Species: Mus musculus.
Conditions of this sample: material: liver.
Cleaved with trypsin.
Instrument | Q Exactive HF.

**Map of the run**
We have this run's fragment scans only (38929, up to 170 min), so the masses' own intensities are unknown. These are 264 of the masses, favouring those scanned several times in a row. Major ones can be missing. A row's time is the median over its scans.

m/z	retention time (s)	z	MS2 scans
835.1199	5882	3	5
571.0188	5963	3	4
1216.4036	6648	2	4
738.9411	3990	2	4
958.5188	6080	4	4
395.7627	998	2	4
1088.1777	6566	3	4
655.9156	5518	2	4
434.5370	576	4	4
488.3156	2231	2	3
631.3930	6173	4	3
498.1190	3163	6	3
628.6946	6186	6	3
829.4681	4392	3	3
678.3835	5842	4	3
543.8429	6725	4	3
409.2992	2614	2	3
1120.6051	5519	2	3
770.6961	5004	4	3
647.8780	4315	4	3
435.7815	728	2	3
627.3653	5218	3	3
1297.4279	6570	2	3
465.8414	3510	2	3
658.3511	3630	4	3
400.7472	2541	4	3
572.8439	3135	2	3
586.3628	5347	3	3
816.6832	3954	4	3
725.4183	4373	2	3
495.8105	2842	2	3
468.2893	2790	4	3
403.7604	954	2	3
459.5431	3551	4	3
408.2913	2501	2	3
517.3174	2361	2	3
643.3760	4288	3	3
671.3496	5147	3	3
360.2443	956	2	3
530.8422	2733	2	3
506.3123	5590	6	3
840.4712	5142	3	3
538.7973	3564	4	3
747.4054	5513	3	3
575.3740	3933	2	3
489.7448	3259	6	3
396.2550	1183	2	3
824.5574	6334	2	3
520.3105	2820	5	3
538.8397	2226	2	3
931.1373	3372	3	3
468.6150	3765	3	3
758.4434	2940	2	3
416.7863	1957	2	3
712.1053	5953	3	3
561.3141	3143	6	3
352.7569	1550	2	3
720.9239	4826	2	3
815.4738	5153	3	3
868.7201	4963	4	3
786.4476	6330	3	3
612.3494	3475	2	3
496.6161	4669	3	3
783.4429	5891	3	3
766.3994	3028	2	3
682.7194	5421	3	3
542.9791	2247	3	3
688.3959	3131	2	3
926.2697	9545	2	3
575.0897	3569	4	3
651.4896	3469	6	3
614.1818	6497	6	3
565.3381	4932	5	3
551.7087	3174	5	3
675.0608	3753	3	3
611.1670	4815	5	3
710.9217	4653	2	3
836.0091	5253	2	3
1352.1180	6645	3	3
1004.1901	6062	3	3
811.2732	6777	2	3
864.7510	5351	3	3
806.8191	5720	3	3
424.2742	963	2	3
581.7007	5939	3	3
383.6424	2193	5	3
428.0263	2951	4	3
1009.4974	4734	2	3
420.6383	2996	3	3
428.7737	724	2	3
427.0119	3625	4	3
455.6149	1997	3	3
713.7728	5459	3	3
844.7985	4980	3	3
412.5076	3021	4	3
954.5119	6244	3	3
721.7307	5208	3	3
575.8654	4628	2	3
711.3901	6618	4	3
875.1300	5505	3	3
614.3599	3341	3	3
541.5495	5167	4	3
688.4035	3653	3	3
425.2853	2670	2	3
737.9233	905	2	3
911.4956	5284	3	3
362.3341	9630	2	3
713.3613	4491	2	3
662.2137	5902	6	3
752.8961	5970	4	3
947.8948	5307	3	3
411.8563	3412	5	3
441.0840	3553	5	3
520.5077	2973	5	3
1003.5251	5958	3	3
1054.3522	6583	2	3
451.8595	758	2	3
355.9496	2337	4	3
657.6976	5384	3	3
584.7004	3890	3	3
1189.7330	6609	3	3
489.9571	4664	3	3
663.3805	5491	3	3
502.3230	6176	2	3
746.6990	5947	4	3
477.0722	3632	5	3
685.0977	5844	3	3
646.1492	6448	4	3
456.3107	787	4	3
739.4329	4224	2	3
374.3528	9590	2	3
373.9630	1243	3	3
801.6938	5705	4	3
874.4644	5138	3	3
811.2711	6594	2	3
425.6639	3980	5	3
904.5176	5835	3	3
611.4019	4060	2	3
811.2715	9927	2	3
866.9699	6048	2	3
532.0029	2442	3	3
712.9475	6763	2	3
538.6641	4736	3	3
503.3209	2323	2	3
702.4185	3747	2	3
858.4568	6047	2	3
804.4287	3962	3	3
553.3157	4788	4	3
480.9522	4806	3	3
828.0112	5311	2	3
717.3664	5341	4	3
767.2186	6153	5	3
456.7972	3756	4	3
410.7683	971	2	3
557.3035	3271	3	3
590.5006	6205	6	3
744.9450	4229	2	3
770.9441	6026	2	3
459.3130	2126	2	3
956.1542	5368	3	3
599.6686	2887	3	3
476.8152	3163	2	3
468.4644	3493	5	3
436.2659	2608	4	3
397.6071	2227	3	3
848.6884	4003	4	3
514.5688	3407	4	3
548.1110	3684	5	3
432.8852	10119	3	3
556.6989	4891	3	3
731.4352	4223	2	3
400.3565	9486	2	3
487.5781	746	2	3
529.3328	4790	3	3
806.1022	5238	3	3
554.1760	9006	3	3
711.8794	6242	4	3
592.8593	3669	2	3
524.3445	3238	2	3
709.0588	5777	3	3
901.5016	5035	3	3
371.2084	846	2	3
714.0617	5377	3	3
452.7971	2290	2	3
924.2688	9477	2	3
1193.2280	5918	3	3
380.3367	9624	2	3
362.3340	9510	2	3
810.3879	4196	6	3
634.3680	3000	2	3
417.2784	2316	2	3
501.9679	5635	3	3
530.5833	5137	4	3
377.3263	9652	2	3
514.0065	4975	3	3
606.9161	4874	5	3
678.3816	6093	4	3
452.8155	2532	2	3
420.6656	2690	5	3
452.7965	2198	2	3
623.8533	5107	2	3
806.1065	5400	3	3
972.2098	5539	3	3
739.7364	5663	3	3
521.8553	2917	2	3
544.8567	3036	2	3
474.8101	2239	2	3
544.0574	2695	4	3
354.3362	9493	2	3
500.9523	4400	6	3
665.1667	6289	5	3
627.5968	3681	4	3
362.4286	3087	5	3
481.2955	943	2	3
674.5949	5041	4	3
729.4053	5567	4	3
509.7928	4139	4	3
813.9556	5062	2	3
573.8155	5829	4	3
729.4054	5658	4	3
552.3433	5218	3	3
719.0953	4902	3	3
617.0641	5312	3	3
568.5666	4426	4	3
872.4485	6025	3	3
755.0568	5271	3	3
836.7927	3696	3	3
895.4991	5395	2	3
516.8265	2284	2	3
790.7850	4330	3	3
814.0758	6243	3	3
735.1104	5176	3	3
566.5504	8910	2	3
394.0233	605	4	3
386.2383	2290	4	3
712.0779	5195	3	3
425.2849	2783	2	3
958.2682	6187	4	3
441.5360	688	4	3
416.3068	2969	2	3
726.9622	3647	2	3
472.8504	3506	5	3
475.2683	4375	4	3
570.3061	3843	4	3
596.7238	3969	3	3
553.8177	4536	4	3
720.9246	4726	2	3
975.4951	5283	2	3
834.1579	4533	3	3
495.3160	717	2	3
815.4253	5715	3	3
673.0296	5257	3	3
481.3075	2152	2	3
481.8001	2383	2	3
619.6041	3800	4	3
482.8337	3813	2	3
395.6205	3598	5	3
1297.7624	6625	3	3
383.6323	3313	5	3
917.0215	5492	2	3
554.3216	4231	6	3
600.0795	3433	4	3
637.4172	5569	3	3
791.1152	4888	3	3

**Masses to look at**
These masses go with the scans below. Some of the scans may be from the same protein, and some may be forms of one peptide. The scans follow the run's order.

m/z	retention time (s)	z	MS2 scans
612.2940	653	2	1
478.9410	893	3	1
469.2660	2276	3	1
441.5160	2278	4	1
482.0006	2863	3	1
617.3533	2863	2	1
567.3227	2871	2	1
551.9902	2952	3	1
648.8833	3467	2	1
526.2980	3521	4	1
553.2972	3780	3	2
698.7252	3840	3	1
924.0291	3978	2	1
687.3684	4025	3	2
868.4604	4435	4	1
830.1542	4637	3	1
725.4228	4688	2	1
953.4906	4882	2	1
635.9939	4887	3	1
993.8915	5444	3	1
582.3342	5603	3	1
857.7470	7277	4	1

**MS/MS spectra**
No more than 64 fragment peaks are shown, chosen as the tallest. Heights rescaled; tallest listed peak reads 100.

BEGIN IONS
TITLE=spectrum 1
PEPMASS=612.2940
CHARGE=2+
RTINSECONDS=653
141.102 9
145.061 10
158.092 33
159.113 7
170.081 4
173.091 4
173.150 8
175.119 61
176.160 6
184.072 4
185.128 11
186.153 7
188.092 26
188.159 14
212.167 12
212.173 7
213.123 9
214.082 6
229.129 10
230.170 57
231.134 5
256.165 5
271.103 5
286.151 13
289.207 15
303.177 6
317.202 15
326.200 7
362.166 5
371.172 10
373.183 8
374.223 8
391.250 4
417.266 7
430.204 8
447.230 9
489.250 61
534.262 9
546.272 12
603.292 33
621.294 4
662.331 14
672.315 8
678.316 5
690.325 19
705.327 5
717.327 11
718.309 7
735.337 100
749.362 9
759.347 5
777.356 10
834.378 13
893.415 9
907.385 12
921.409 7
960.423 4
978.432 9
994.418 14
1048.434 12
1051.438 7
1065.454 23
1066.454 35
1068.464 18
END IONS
Peak identities:
175.119,y1 +R
303.177,y3 +GA
447.230,y5 +GS
534.262,y6 +S
621.294,y7 +S
678.316,y8 +G
735.337,y9 +G
907.385,y11 +GD
317.202,b1 +[TMT6plex]-S
374.223,b2 +G
489.250,b3 +D
546.272,b4 +G
603.292,b5 +G
690.325,b6 +S
777.356,b7 +S
834.378,b8 +G
921.409,b9 +S
978.432,b10 +G
158.092,y1-NH3
229.129,y2-NH3
286.151,y3-NH3
373.183,y4-NH3
430.204,y5-NH3
717.327,y9-H2O
718.309,y9-NH3
672.315,b6-H2O
759.347,b7-H2O
960.423,b10-H2O
289.207,a1
662.331,a6
749.362,a7
893.415,a9
145.061,internal-GS
230.170,whole tag
Call: [TMT6plex]-SGDGGSSGSGAR - very strong
Source protein: Protein CDV3 (Cdv3, Q4VAA2)

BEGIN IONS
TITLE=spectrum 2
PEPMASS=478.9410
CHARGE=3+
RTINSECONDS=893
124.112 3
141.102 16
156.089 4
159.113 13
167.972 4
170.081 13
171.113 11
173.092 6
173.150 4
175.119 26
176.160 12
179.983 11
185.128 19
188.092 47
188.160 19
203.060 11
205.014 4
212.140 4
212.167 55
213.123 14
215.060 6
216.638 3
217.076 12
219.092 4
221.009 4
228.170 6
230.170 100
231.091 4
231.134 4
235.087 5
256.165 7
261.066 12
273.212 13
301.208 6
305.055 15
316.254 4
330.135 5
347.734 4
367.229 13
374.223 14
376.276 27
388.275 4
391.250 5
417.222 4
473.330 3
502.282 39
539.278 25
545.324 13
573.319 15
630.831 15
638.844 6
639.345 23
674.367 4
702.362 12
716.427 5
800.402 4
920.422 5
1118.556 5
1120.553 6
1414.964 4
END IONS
Peak identities:
376.276,y1 +K[TMT6plex]
367.229,y4++ +SNR
374.223,b2 +[TMT6plex]-GS
502.282,b3 +Q
573.319,b4 +A
702.362,b5 +E
716.427,y4-NH3
545.324,a4
674.367,a5
230.170,whole tag
Call: [TMT6plex]-GSQAESNRK[TMT6plex] - very strong
Source protein: Long-chain fatty acid transport protein 5 (Slc27a5, Q4LDG0)

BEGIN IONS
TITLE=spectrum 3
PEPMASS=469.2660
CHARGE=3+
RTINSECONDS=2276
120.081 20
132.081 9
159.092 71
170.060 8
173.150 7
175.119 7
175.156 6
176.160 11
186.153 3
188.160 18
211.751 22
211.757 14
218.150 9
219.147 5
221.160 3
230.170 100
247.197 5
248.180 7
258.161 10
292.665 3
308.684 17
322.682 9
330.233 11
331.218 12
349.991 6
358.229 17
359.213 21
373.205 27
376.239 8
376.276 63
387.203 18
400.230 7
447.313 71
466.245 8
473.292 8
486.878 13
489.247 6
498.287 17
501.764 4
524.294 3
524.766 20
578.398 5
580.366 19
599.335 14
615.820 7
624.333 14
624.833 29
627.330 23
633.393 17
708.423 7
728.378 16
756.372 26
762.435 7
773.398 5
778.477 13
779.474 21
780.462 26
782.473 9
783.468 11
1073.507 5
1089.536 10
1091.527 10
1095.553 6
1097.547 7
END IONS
Peak identities:
376.276,y1 +K[TMT6plex]
447.313,y2 +A
633.393,y3 +W
762.435,y4 +E
524.294,y6++ +RE
359.213,b1 +[TMT6plex]-E
258.161,b2++ +R
322.682,b3++ +E
773.398,b4 +E
387.203,b4++
308.684,y3-NH3++
373.205,y4-NH3++
498.287,b2-NH3
627.330,b3-NH3
756.372,b4-NH3
331.218,a1
159.092,imm W
230.170,whole tag
Call: [TMT6plex]-EREEWAK[TMT6plex] - very strong
Source protein: Cytochrome b-c1 complex subunit 7 (Uqcrb, Q9D855)

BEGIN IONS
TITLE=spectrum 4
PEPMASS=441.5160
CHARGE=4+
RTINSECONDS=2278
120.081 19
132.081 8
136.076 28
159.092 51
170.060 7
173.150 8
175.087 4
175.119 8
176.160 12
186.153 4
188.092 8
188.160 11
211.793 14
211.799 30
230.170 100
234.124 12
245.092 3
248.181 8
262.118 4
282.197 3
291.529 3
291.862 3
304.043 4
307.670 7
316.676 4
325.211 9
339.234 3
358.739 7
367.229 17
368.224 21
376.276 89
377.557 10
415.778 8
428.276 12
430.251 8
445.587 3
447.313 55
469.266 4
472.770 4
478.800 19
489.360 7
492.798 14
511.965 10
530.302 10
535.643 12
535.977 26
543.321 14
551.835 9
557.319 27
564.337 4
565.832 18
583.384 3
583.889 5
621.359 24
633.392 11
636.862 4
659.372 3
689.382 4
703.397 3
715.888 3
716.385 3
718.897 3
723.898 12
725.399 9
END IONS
Against scan 3, the neutral mass is about 357.26 Da heavier. Shared peaks include scan 3's y1, y2 and y3. Moved by the same mass, divided by the ion's charge: that scan's b4++ to 565.832 (b5++ here).
Peak identities:
376.276,y1 +K[TMT6plex]
447.313,y2 +A
633.392,y3 +W
358.739,b2++ +[TMT6plex]-K[TMT6plex]E
291.529,b3+++ +R
565.832,b5++ +EE
377.557,b5+++
428.276,b3-NH3++
492.798,b4-NH3++
557.319,b5-NH3++
159.092,imm W
230.170,whole tag
291.862,b3+++ iso1
Call: [TMT6plex]-K[TMT6plex]EREEWAK[TMT6plex] - strong
Source protein: Cytochrome b-c1 complex subunit 7 (Uqcrb, Q9D855)

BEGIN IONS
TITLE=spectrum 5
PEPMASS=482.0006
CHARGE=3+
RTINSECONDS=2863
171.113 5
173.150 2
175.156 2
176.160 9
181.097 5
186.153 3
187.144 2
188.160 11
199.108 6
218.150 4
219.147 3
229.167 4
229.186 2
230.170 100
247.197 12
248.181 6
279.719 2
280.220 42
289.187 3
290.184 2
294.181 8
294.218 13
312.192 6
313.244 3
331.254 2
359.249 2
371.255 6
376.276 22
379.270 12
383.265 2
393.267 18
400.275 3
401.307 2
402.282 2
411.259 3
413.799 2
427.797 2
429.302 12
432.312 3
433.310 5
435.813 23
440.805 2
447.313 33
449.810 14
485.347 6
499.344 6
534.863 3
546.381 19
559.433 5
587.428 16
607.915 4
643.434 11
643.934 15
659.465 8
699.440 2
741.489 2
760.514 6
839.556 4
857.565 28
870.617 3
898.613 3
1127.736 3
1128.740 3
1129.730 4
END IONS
Peak identities:
376.276,y1 +K[TMT6plex]
447.313,y2 +A
546.381,y3 +V
659.465,y4 +L
760.514,y5 +T
857.565,y6 +P
587.428,b1 +[TMT6plex]-K[TMT6plex]
294.218,b1++
393.267,b3++ +PT
898.613,b4 +L
449.810,b4++
499.344,b5++ +V
534.863,b6++ +A
359.249,y1-NH3
429.302,y2-H2O
839.556,y6-H2O
440.805,b4-H2O++
559.433,a1
870.617,a4
294.181,internal-PTL-H2O
312.192,internal-PTL
411.259,internal-PTLV
230.170,whole tag
Call: [TMT6plex]-K[TMT6plex]PTLVAK[TMT6plex] - very strong
Source protein: Elongation factor 1-delta (Eef1d, P57776)

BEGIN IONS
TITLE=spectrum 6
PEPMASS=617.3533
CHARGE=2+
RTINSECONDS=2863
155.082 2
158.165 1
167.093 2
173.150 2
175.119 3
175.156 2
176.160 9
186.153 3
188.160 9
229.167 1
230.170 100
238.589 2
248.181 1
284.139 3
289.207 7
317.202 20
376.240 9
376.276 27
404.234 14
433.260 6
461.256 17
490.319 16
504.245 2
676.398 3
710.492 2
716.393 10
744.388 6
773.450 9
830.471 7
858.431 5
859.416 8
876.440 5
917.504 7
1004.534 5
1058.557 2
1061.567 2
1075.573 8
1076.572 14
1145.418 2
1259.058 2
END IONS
Peak identities:
376.276,y1 +K[TMT6plex]
490.319,y2 +N
676.398,y3 +W
773.450,y4 +P
830.471,y5 +G
917.504,y6 +S
317.202,b1 +[TMT6plex]-S
404.234,b2 +S
461.256,b3 +G
744.388,b5 +PW
858.431,b6 +N
289.207,a1
376.240,a2
433.260,a3
716.393,a5
155.082,internal-GP
284.139,internal-PW
230.170,whole tag
Call: [TMT6plex]-SSGPWNK[TMT6plex] - very strong
Source protein: Protein CDV3 (Cdv3, Q4VAA2)

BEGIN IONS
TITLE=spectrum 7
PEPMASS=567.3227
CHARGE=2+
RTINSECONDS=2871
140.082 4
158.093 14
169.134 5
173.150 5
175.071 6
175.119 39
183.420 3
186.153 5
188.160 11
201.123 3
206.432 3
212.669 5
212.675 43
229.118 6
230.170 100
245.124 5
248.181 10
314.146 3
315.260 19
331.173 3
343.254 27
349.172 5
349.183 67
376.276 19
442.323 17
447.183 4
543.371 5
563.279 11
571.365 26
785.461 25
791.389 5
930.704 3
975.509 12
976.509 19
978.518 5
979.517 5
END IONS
Peak identities:
175.119,y1 +R
349.183,y3 +SS
563.279,y5 +VD
791.389,y7 +VE
343.254,b1 +[TMT6plex]-L
442.323,b2 +V
571.365,b3 +E
785.461,b5 +VD
158.093,y1-NH3
245.124,y2-NH3
331.173,y3-H2O
447.183,y4-NH3
315.260,a1
543.371,a3
175.071,internal-SS
201.123,internal-VE-CO
229.118,internal-VE
230.170,whole tag
Call: [TMT6plex]-LVEVDSSR - very strong
Source protein: Lamin-B2 (Lmnb2, P21619)

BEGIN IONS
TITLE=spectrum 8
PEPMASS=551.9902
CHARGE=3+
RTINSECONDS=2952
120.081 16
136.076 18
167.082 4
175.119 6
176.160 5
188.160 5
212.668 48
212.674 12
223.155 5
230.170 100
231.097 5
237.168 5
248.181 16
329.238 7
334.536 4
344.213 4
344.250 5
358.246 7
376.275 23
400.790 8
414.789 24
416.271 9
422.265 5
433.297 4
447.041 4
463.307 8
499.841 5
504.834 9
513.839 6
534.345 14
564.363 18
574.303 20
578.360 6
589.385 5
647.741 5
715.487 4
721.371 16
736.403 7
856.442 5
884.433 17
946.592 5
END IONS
Peak identities:
715.487,b2 +[TMT6plex]-K[TMT6plex]Q
358.246,b2++
414.789,b3++ +L
513.839,b5++ +PT
578.360,b6++ +E
504.834,b5-H2O++
230.170,whole tag
Call: [TMT6plex]-K[TMT6plex]QLPTEHTEL - strong
Source protein: Carboxylesterase 1E (Ces1e, Q64176)
Probably mixed in: [TMT6plex]-NTEFYHIPTHSDASK[TMT6plex] [z=4] - y1 376.275, y2 463.307, y3 534.345, b3 574.303, b4 721.371, y5 736.403, b5 884.433

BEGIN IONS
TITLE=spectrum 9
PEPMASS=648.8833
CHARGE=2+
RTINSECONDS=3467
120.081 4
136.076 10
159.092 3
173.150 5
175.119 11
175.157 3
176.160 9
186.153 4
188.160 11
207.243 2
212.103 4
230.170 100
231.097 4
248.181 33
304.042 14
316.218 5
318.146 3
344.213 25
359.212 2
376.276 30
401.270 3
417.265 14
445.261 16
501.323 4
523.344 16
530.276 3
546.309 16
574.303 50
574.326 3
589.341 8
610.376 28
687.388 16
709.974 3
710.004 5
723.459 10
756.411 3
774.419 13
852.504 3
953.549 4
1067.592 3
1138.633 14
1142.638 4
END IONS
Peak identities:
376.276,y1 +K[TMT6plex]
523.344,y2 +F
610.376,y3 +S
723.459,y4 +I
852.504,y5 +E
953.549,y6 +T
344.213,b1 +[TMT6plex]-N
445.261,b2 +T
574.303,b3 +E
687.388,b4 +I
774.419,b5 +S
756.411,b5-H2O
316.218,a1
417.265,a2
546.309,a3
231.097,internal-TE
120.081,imm F
230.170,whole tag
Call: [TMT6plex]-NTEISFK[TMT6plex] - very strong
Source protein: Fatty acid-binding protein, adipocyte (Fabp4, P04117) (or a close relative)

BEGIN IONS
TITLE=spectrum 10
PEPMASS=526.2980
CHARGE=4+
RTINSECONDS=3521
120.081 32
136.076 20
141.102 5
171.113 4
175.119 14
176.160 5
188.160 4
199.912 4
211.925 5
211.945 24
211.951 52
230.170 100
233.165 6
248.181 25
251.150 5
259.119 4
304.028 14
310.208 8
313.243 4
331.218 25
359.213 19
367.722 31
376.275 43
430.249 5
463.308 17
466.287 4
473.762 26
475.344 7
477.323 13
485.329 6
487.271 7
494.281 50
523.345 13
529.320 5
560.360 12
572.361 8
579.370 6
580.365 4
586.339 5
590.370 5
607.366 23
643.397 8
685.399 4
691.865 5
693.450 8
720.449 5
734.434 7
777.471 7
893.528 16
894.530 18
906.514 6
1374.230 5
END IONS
Peak identities:
376.275,y1 +K[TMT6plex]
463.308,y2 +S
310.208,y3++ +R
734.434,y4 +D
367.722,y4++
473.762,y6++ +PD
691.865,y10++
331.218,b1 +[TMT6plex]-T
494.281,b2 +Y
607.366,b3 +I
720.449,b4 +I
777.471,b5 +G
906.514,b6 +E
359.213,y4-NH3++
466.287,a2
579.370,a3
136.076,imm Y
230.170,whole tag
Call: [TMT6plex]-TYIIGELHPDDRSK[TMT6plex] - very strong
Source protein: Cytochrome b5 (Cyb5a, P56395)

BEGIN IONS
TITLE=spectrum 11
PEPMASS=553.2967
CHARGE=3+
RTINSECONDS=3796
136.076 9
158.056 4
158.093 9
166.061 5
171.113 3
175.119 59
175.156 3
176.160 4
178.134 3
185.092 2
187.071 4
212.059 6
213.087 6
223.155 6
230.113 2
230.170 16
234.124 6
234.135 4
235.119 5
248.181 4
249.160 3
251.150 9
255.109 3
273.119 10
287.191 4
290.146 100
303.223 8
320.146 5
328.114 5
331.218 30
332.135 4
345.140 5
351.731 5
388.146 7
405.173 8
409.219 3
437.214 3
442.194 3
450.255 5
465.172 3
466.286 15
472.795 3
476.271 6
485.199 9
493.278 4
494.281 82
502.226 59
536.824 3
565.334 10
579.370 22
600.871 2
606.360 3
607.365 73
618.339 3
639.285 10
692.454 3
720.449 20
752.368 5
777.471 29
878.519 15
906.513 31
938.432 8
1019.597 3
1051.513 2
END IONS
Relative to scan 10, the neutral mass is about 444.29 Da lighter. Recurring here: scan 10's b1, b2, b3, b4, b5 and b6. Moved by the same mass: that scan's y4 to 290.146 (y2 here).
Peak identities:
175.119,y1 +R
290.146,y2 +D
405.173,y3 +D
502.226,y4 +P
639.285,y5 +H
320.146,y5++
752.368,y6 +L
938.432,y8 +GE
1051.513,y9 +I
331.218,b1 +[TMT6plex]-T
494.281,b2 +Y
607.365,b3 +I
720.449,b4 +I
777.471,b5 +G
906.513,b6 +E
1019.597,b7 +L
158.093,y1-NH3
273.119,y2-NH3
388.146,y3-NH3
485.199,y4-NH3
476.271,b2-H2O
303.223,a1
466.286,a2
579.370,a3
692.454,a4
878.519,a6
171.113,internal-IG
185.092,internal-PD-CO
187.071,internal-GE
213.087,internal-PD
223.155,internal-LH-CO
235.119,internal-HP
251.150,internal-LH
328.114,internal-PDD
437.214,internal-GELH
465.172,internal-HPDD
136.076,imm Y
230.170,whole tag
Call: [TMT6plex]-TYIIGELHPDDR - very strong
Source protein: Cytochrome b5 (Cyb5a, P56395)

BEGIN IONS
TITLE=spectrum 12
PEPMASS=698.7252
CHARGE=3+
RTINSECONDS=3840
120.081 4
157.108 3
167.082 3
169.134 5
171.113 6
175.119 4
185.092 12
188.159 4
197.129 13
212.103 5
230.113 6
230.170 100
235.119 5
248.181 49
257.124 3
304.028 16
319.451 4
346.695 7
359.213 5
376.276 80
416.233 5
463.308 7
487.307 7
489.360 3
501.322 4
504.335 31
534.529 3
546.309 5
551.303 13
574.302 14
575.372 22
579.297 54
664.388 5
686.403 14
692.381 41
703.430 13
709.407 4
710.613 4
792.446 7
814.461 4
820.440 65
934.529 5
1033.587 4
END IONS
Peak identities:
376.276,y1 +K[TMT6plex]
504.335,y2 +Q
575.372,y3 +A
703.430,y4 +Q
1033.587,y7 +TTQ
359.213,b1 +[TMT6plex]-E
416.233,b2 +G
579.297,b3 +Y
692.381,b4 +L
820.440,b5 +Q
487.307,y2-NH3
686.403,y4-NH3
814.461,y5-NH3
551.303,a3
664.388,a4
792.446,a5
171.113,internal-IG
212.103,internal-TQ-H2O
230.113,internal-TQ
257.124,internal-QQ
230.170,whole tag
Call: [TMT6plex]-EGYLQIGATTQQAQK[TMT6plex] - very strong
Source protein: Carboxylesterase 1E (Ces1e, Q64176)

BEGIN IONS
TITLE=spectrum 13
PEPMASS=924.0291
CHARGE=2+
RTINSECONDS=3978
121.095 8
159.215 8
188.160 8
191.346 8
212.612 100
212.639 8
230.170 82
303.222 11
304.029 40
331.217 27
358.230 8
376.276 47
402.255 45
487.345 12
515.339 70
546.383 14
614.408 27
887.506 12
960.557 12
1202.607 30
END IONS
Peak identities:
376.276,y1 +K[TMT6plex]
546.383,y3 +AV
960.557,y7
331.217,b1 +[TMT6plex]-T
402.255,b2 +A
515.339,b3 +L
614.408,b4 +V
887.506,b7 +SAD
1202.607,b10 +GEE
303.222,a1
487.345,a3
230.170,whole tag
Call: [TMT6plex]-TALVSADGEEVAVK[TMT6plex] - very strong
Source protein: Lamin-B2 (Lmnb2, P21619)

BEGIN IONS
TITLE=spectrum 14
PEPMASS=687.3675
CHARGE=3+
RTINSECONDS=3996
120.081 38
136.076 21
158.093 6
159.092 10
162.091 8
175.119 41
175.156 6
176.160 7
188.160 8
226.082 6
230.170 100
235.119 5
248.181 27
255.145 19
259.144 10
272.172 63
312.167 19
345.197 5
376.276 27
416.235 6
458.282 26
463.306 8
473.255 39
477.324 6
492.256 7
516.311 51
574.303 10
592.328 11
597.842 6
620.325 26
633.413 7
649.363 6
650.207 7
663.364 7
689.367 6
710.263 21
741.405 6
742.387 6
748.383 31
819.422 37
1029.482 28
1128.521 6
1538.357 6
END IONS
Peak identities:
175.119,y1 +R
272.172,y2 +P
492.256,y4 +YG
1029.482,y9
458.282,b2 +[TMT6plex]-ID
516.311,b5++ +K[TMT6plex]TD
597.842,b6++ +Y
663.364,b7++ +M
741.405,b9++ +VG
158.093,y1-NH3
255.145,y2-NH3
312.167,y3-NH3
689.367,internal-DK[TMT6plex]TD
136.076,imm Y
230.170,whole tag
Call: [TMT6plex]-IDK[TMT6plex]TDYMVGSYGPR - very strong
Source protein: Rho GDP-dissociation inhibitor 1 (Arhgdia, Q99PT1)

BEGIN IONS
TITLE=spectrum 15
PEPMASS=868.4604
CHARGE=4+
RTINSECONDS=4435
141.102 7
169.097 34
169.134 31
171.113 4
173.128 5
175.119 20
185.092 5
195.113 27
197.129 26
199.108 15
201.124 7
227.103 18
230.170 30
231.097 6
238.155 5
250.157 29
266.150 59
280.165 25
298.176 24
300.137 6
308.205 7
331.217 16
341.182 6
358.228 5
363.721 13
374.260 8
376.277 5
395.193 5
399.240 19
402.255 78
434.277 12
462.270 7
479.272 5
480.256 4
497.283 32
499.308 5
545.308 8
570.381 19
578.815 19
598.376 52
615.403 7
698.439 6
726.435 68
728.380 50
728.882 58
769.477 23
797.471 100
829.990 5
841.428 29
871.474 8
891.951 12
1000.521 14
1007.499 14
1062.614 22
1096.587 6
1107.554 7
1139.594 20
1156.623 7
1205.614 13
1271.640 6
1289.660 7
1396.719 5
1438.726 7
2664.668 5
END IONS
Peak identities:
175.119,y1 +R
497.283,y5
1156.623,y11
578.815,y11++
728.380,y14++ +PAM
841.428,y16++ +PE
891.951,y17++ +T
331.217,b1 +[TMT6plex]-T
402.255,b2 +A
499.308,b3 +P
598.376,b4 +V
726.435,b5 +Q
797.471,b6 +A
1062.614,b9 +PPA
480.256,y5-NH3
1139.594,y11-NH3
1438.726,y14-NH3
374.260,a2
570.381,a4
698.439,a5
769.477,a6
141.102,internal-AP-CO
169.097,internal-AP
169.134,internal-PV-CO
171.113,internal-TP-CO
173.128,internal-VT-CO
185.092,internal-PS
195.113,internal-PP
197.129,internal-PV
199.108,internal-TP
201.124,internal-VT
227.103,internal-PE
231.097,internal-TE
266.150,internal-APP
280.165,internal-PVT-H2O
298.176,internal-PVT
300.137,internal-PAM
341.182,internal-PSGV
395.193,internal-PEPA
462.270,internal-PPAPV
230.170,whole tag
728.882,y14++ iso1
Call: [TMT6plex]-TAPVQAPPAPVTVTETPEPAMPSGVYRPPGAR - strong
Source protein: Protein CDV3 (Cdv3, Q4VAA2)

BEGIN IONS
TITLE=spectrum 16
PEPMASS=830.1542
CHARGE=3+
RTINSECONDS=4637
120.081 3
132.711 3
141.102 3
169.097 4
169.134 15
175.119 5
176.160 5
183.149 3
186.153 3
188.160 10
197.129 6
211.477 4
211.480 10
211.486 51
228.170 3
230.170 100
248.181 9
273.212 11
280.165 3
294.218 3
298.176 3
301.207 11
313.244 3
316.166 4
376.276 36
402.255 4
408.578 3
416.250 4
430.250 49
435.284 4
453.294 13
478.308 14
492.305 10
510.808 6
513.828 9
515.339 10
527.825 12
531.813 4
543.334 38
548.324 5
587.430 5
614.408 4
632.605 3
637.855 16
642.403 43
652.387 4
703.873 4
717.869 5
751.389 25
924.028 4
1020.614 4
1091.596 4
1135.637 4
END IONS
Peak identities:
376.276,y1 +K[TMT6plex]
548.324,y3 +GD
453.294,y4++ +K[TMT6plex]
1020.614,y5 +D
510.808,y5++
1135.637,y6 +D
924.028,y13++
301.207,b1 +[TMT6plex]-A
430.250,b2 +E
543.334,b3 +I
642.403,b4 +V
273.212,a1
402.255,a2
515.339,a3
614.408,a4
280.165,internal-PVT-H2O
298.176,internal-PVT
230.170,whole tag
Call: [TMT6plex]-AEIVPVTTTVLDDK[TMT6plex]GDK[TMT6plex] - very strong
Source protein: 3-ketoacyl-CoA thiolase A, peroxisomal (Acaa1a, Q921H8)

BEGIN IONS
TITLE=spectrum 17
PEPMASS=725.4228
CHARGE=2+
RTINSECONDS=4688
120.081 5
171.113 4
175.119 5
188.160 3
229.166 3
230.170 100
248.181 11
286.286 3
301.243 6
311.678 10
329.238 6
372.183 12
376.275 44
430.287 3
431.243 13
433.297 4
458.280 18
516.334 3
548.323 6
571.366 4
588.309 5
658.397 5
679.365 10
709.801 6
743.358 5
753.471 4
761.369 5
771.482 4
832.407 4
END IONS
Peak identities:
376.275,y1 +K[TMT6plex]
548.323,y3 +GD
679.365,y4 +M
329.238,b1 +[TMT6plex]-V
458.280,b2 +E
571.366,b3 +L
658.397,b4 +S
771.482,b5 +L
431.243,y6-H2O++
753.471,b5-H2O
301.243,a1
430.287,a2
230.170,whole tag
Call: [TMT6plex]-VELSLMGDK[TMT6plex] - very strong
Source protein: A-kinase anchor protein 1, mitochondrial (Akap1, O08715)

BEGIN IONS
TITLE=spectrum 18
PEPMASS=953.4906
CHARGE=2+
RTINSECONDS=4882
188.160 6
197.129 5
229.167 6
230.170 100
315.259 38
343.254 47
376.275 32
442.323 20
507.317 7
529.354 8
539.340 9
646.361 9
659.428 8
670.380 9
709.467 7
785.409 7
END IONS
Peak identities:
376.275,y1 +K[TMT6plex]
507.317,y2 +M
670.380,y3 +Y
785.409,y4 +D
343.254,b1 +[TMT6plex]-L
442.323,b2 +V
529.354,b3 +S
315.259,a1
230.170,whole tag
Call: [TMT6plex]-LVSSENFDDYMK[TMT6plex] - very strong
Source protein: Fatty acid-binding protein, adipocyte (Fabp4, P04117)

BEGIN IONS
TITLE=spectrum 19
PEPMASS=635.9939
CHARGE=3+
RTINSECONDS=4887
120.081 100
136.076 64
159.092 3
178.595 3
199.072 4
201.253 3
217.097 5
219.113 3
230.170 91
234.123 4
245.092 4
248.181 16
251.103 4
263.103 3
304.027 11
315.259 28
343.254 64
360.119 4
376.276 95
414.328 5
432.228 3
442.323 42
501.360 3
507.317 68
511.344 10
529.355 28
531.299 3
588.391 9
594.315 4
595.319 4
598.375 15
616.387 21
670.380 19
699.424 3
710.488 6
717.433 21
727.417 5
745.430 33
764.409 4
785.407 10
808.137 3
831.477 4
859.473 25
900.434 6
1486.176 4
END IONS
Same neutral mass as scan 18, in a different charge state and at about the same time. The peaks in common include that scan's b1, b2, b3, y1, y2, y3 and y4.
Peak identities:
376.276,y1 +K[TMT6plex]
507.317,y2 +M
670.380,y3 +Y
785.407,y4 +D
900.434,y5 +D
343.254,b1 +[TMT6plex]-L
442.323,b2 +V
529.355,b3 +S
616.387,b4 +S
745.430,b5 +E
859.473,b6 +N
511.344,b3-H2O
598.375,b4-H2O
727.417,b5-H2O
315.259,a1
414.328,a2
501.360,a3
588.391,a4
717.433,a5
831.477,a6
263.103,internal-FD
120.081,imm F
136.076,imm Y
230.170,whole tag
Call: [TMT6plex]-LVSSENFDDYMK[TMT6plex] - very strong
Source protein: Fatty acid-binding protein, adipocyte (Fabp4, P04117)

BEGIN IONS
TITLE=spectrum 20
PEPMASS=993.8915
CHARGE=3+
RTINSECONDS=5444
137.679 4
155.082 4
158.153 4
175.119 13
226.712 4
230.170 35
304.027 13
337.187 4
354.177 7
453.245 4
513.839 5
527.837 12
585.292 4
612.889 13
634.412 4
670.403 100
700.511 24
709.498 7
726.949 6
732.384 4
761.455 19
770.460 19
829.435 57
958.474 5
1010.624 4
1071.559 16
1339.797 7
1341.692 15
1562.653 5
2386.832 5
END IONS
Peak identities:
175.119,y1 +R
732.384,y8
829.435,y9 +P
958.474,y10 +E
1071.559,y11 +L
1341.692,y14 +GNV
700.511,b2 +[TMT6plex]-LK[TMT6plex]
527.837,b5++ +PEQ
612.889,b7++ +LG
1339.797,b8 +D
670.403,b8++
726.949,b9++ +I
770.460,b10++ +S
761.455,b10-H2O++
155.082,internal-PG
354.177,internal-PGAGA
453.245,internal-PGAGAV
230.170,whole tag
Call: [TMT6plex]-LK[TMT6plex]PEQLGDISVGNVLEPGAGAVMAR - very strong
Source protein: 3-ketoacyl-CoA thiolase A, peroxisomal (Acaa1a, Q921H8)

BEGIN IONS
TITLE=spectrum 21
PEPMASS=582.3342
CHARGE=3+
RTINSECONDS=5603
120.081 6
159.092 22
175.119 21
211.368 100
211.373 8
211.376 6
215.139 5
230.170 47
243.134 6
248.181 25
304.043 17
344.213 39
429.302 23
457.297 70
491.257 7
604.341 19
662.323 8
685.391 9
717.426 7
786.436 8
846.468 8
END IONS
Peak identities:
175.119,y1 +R
491.257,y4 +QST
604.341,y5 +L
717.426,y6 +L
846.468,y7 +E
344.213,b1 +[TMT6plex]-N
457.297,b2 +I
685.391,b4 +PM
786.436,b5 +T
429.302,a2
215.139,internal-TL
243.134,internal-LE
230.170,whole tag
Call: [TMT6plex]-NIPMTLELLQSTR - very strong
Source protein: Transcription elongation factor A protein 1 (Tcea1, P10711)

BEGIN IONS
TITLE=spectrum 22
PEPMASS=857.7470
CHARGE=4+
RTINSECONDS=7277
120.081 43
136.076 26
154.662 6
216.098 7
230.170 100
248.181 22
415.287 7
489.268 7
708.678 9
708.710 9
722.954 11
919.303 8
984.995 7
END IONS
Peak identities: none
Call: not identified

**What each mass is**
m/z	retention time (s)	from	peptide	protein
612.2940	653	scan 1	[TMT6plex]-SGDGGSSGSGAR	Cdv3
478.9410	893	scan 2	[TMT6plex]-GSQAESNRK[TMT6plex]	Slc27a5
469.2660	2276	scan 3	[TMT6plex]-EREEWAK[TMT6plex]	Uqcrb
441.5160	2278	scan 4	[TMT6plex]-K[TMT6plex]EREEWAK[TMT6plex]	Uqcrb
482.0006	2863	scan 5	[TMT6plex]-K[TMT6plex]PTLVAK[TMT6plex]	Eef1d
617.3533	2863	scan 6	[TMT6plex]-SSGPWNK[TMT6plex]	Cdv3
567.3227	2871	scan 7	[TMT6plex]-LVEVDSSR	Lmnb2
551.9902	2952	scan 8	[TMT6plex]-K[TMT6plex]QLPTEHTEL	Ces1e
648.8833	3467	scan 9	[TMT6plex]-NTEISFK[TMT6plex]	Fabp4 (or a close relative)
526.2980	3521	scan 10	[TMT6plex]-TYIIGELHPDDRSK[TMT6plex]	Cyb5a
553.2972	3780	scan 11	[TMT6plex]-TYIIGELHPDDR	Cyb5a
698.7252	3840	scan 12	[TMT6plex]-EGYLQIGATTQQAQK[TMT6plex]	Ces1e
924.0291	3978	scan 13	[TMT6plex]-TALVSADGEEVAVK[TMT6plex]	Lmnb2
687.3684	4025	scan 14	[TMT6plex]-IDK[TMT6plex]TDYMVGSYGPR	Arhgdia
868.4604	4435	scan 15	[TMT6plex]-TAPVQAPPAPVTVTETPEPAMPSGVYRPPGAR	Cdv3
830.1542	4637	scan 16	[TMT6plex]-AEIVPVTTTVLDDK[TMT6plex]GDK[TMT6plex]	Acaa1a
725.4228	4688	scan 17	[TMT6plex]-VELSLMGDK[TMT6plex]	Akap1
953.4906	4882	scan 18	[TMT6plex]-LVSSENFDDYMK[TMT6plex]	Fabp4
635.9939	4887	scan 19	[TMT6plex]-LVSSENFDDYMK[TMT6plex]	Fabp4
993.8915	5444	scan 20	[TMT6plex]-LK[TMT6plex]PEQLGDISVGNVLEPGAGAVMAR	Acaa1a
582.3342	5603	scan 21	[TMT6plex]-NIPMTLELLQSTR	Tcea1
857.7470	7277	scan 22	no label	-

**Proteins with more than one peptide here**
- Scans 1, 6 and 15: 3 peptides of Protein CDV3 (Cdv3, Q4VAA2). These scans cover residues 70-81 and 160-198 of its 281 residues.
- Scans 3 and 4: 2 peptides of Cytochrome b-c1 complex subunit 7 (Uqcrb, Q9D855). These scans cover residues 103-110 of its 111 residues.
- Scans 7 and 13: 2 peptides of Lamin-B2 (Lmnb2, P21619). These scans cover residues 219-226 and 538-551 of its 596 residues.
- Scans 8 and 12: 2 peptides of Carboxylesterase 1E (Ces1e, Q64176). These scans cover residues 523-537 and 553-562 of its 562 residues.
- Scans 9, 18 and 19: 2 peptides of Fatty acid-binding protein, adipocyte (Fabp4, P04117). These scans cover residues 11-22 and 60-66 of its 132 residues. 1 of the peptides could also come from a close relative.
- Scans 10 and 11: 2 peptides of Cytochrome b5 (Cyb5a, P56395). These scans cover residues 78-91 of its 134 residues.
- Scans 16 and 20: 2 peptides of 3-ketoacyl-CoA thiolase A, peroxisomal (Acaa1a, Q921H8). These scans cover residues 78-102 and 221-237 of its 424 residues.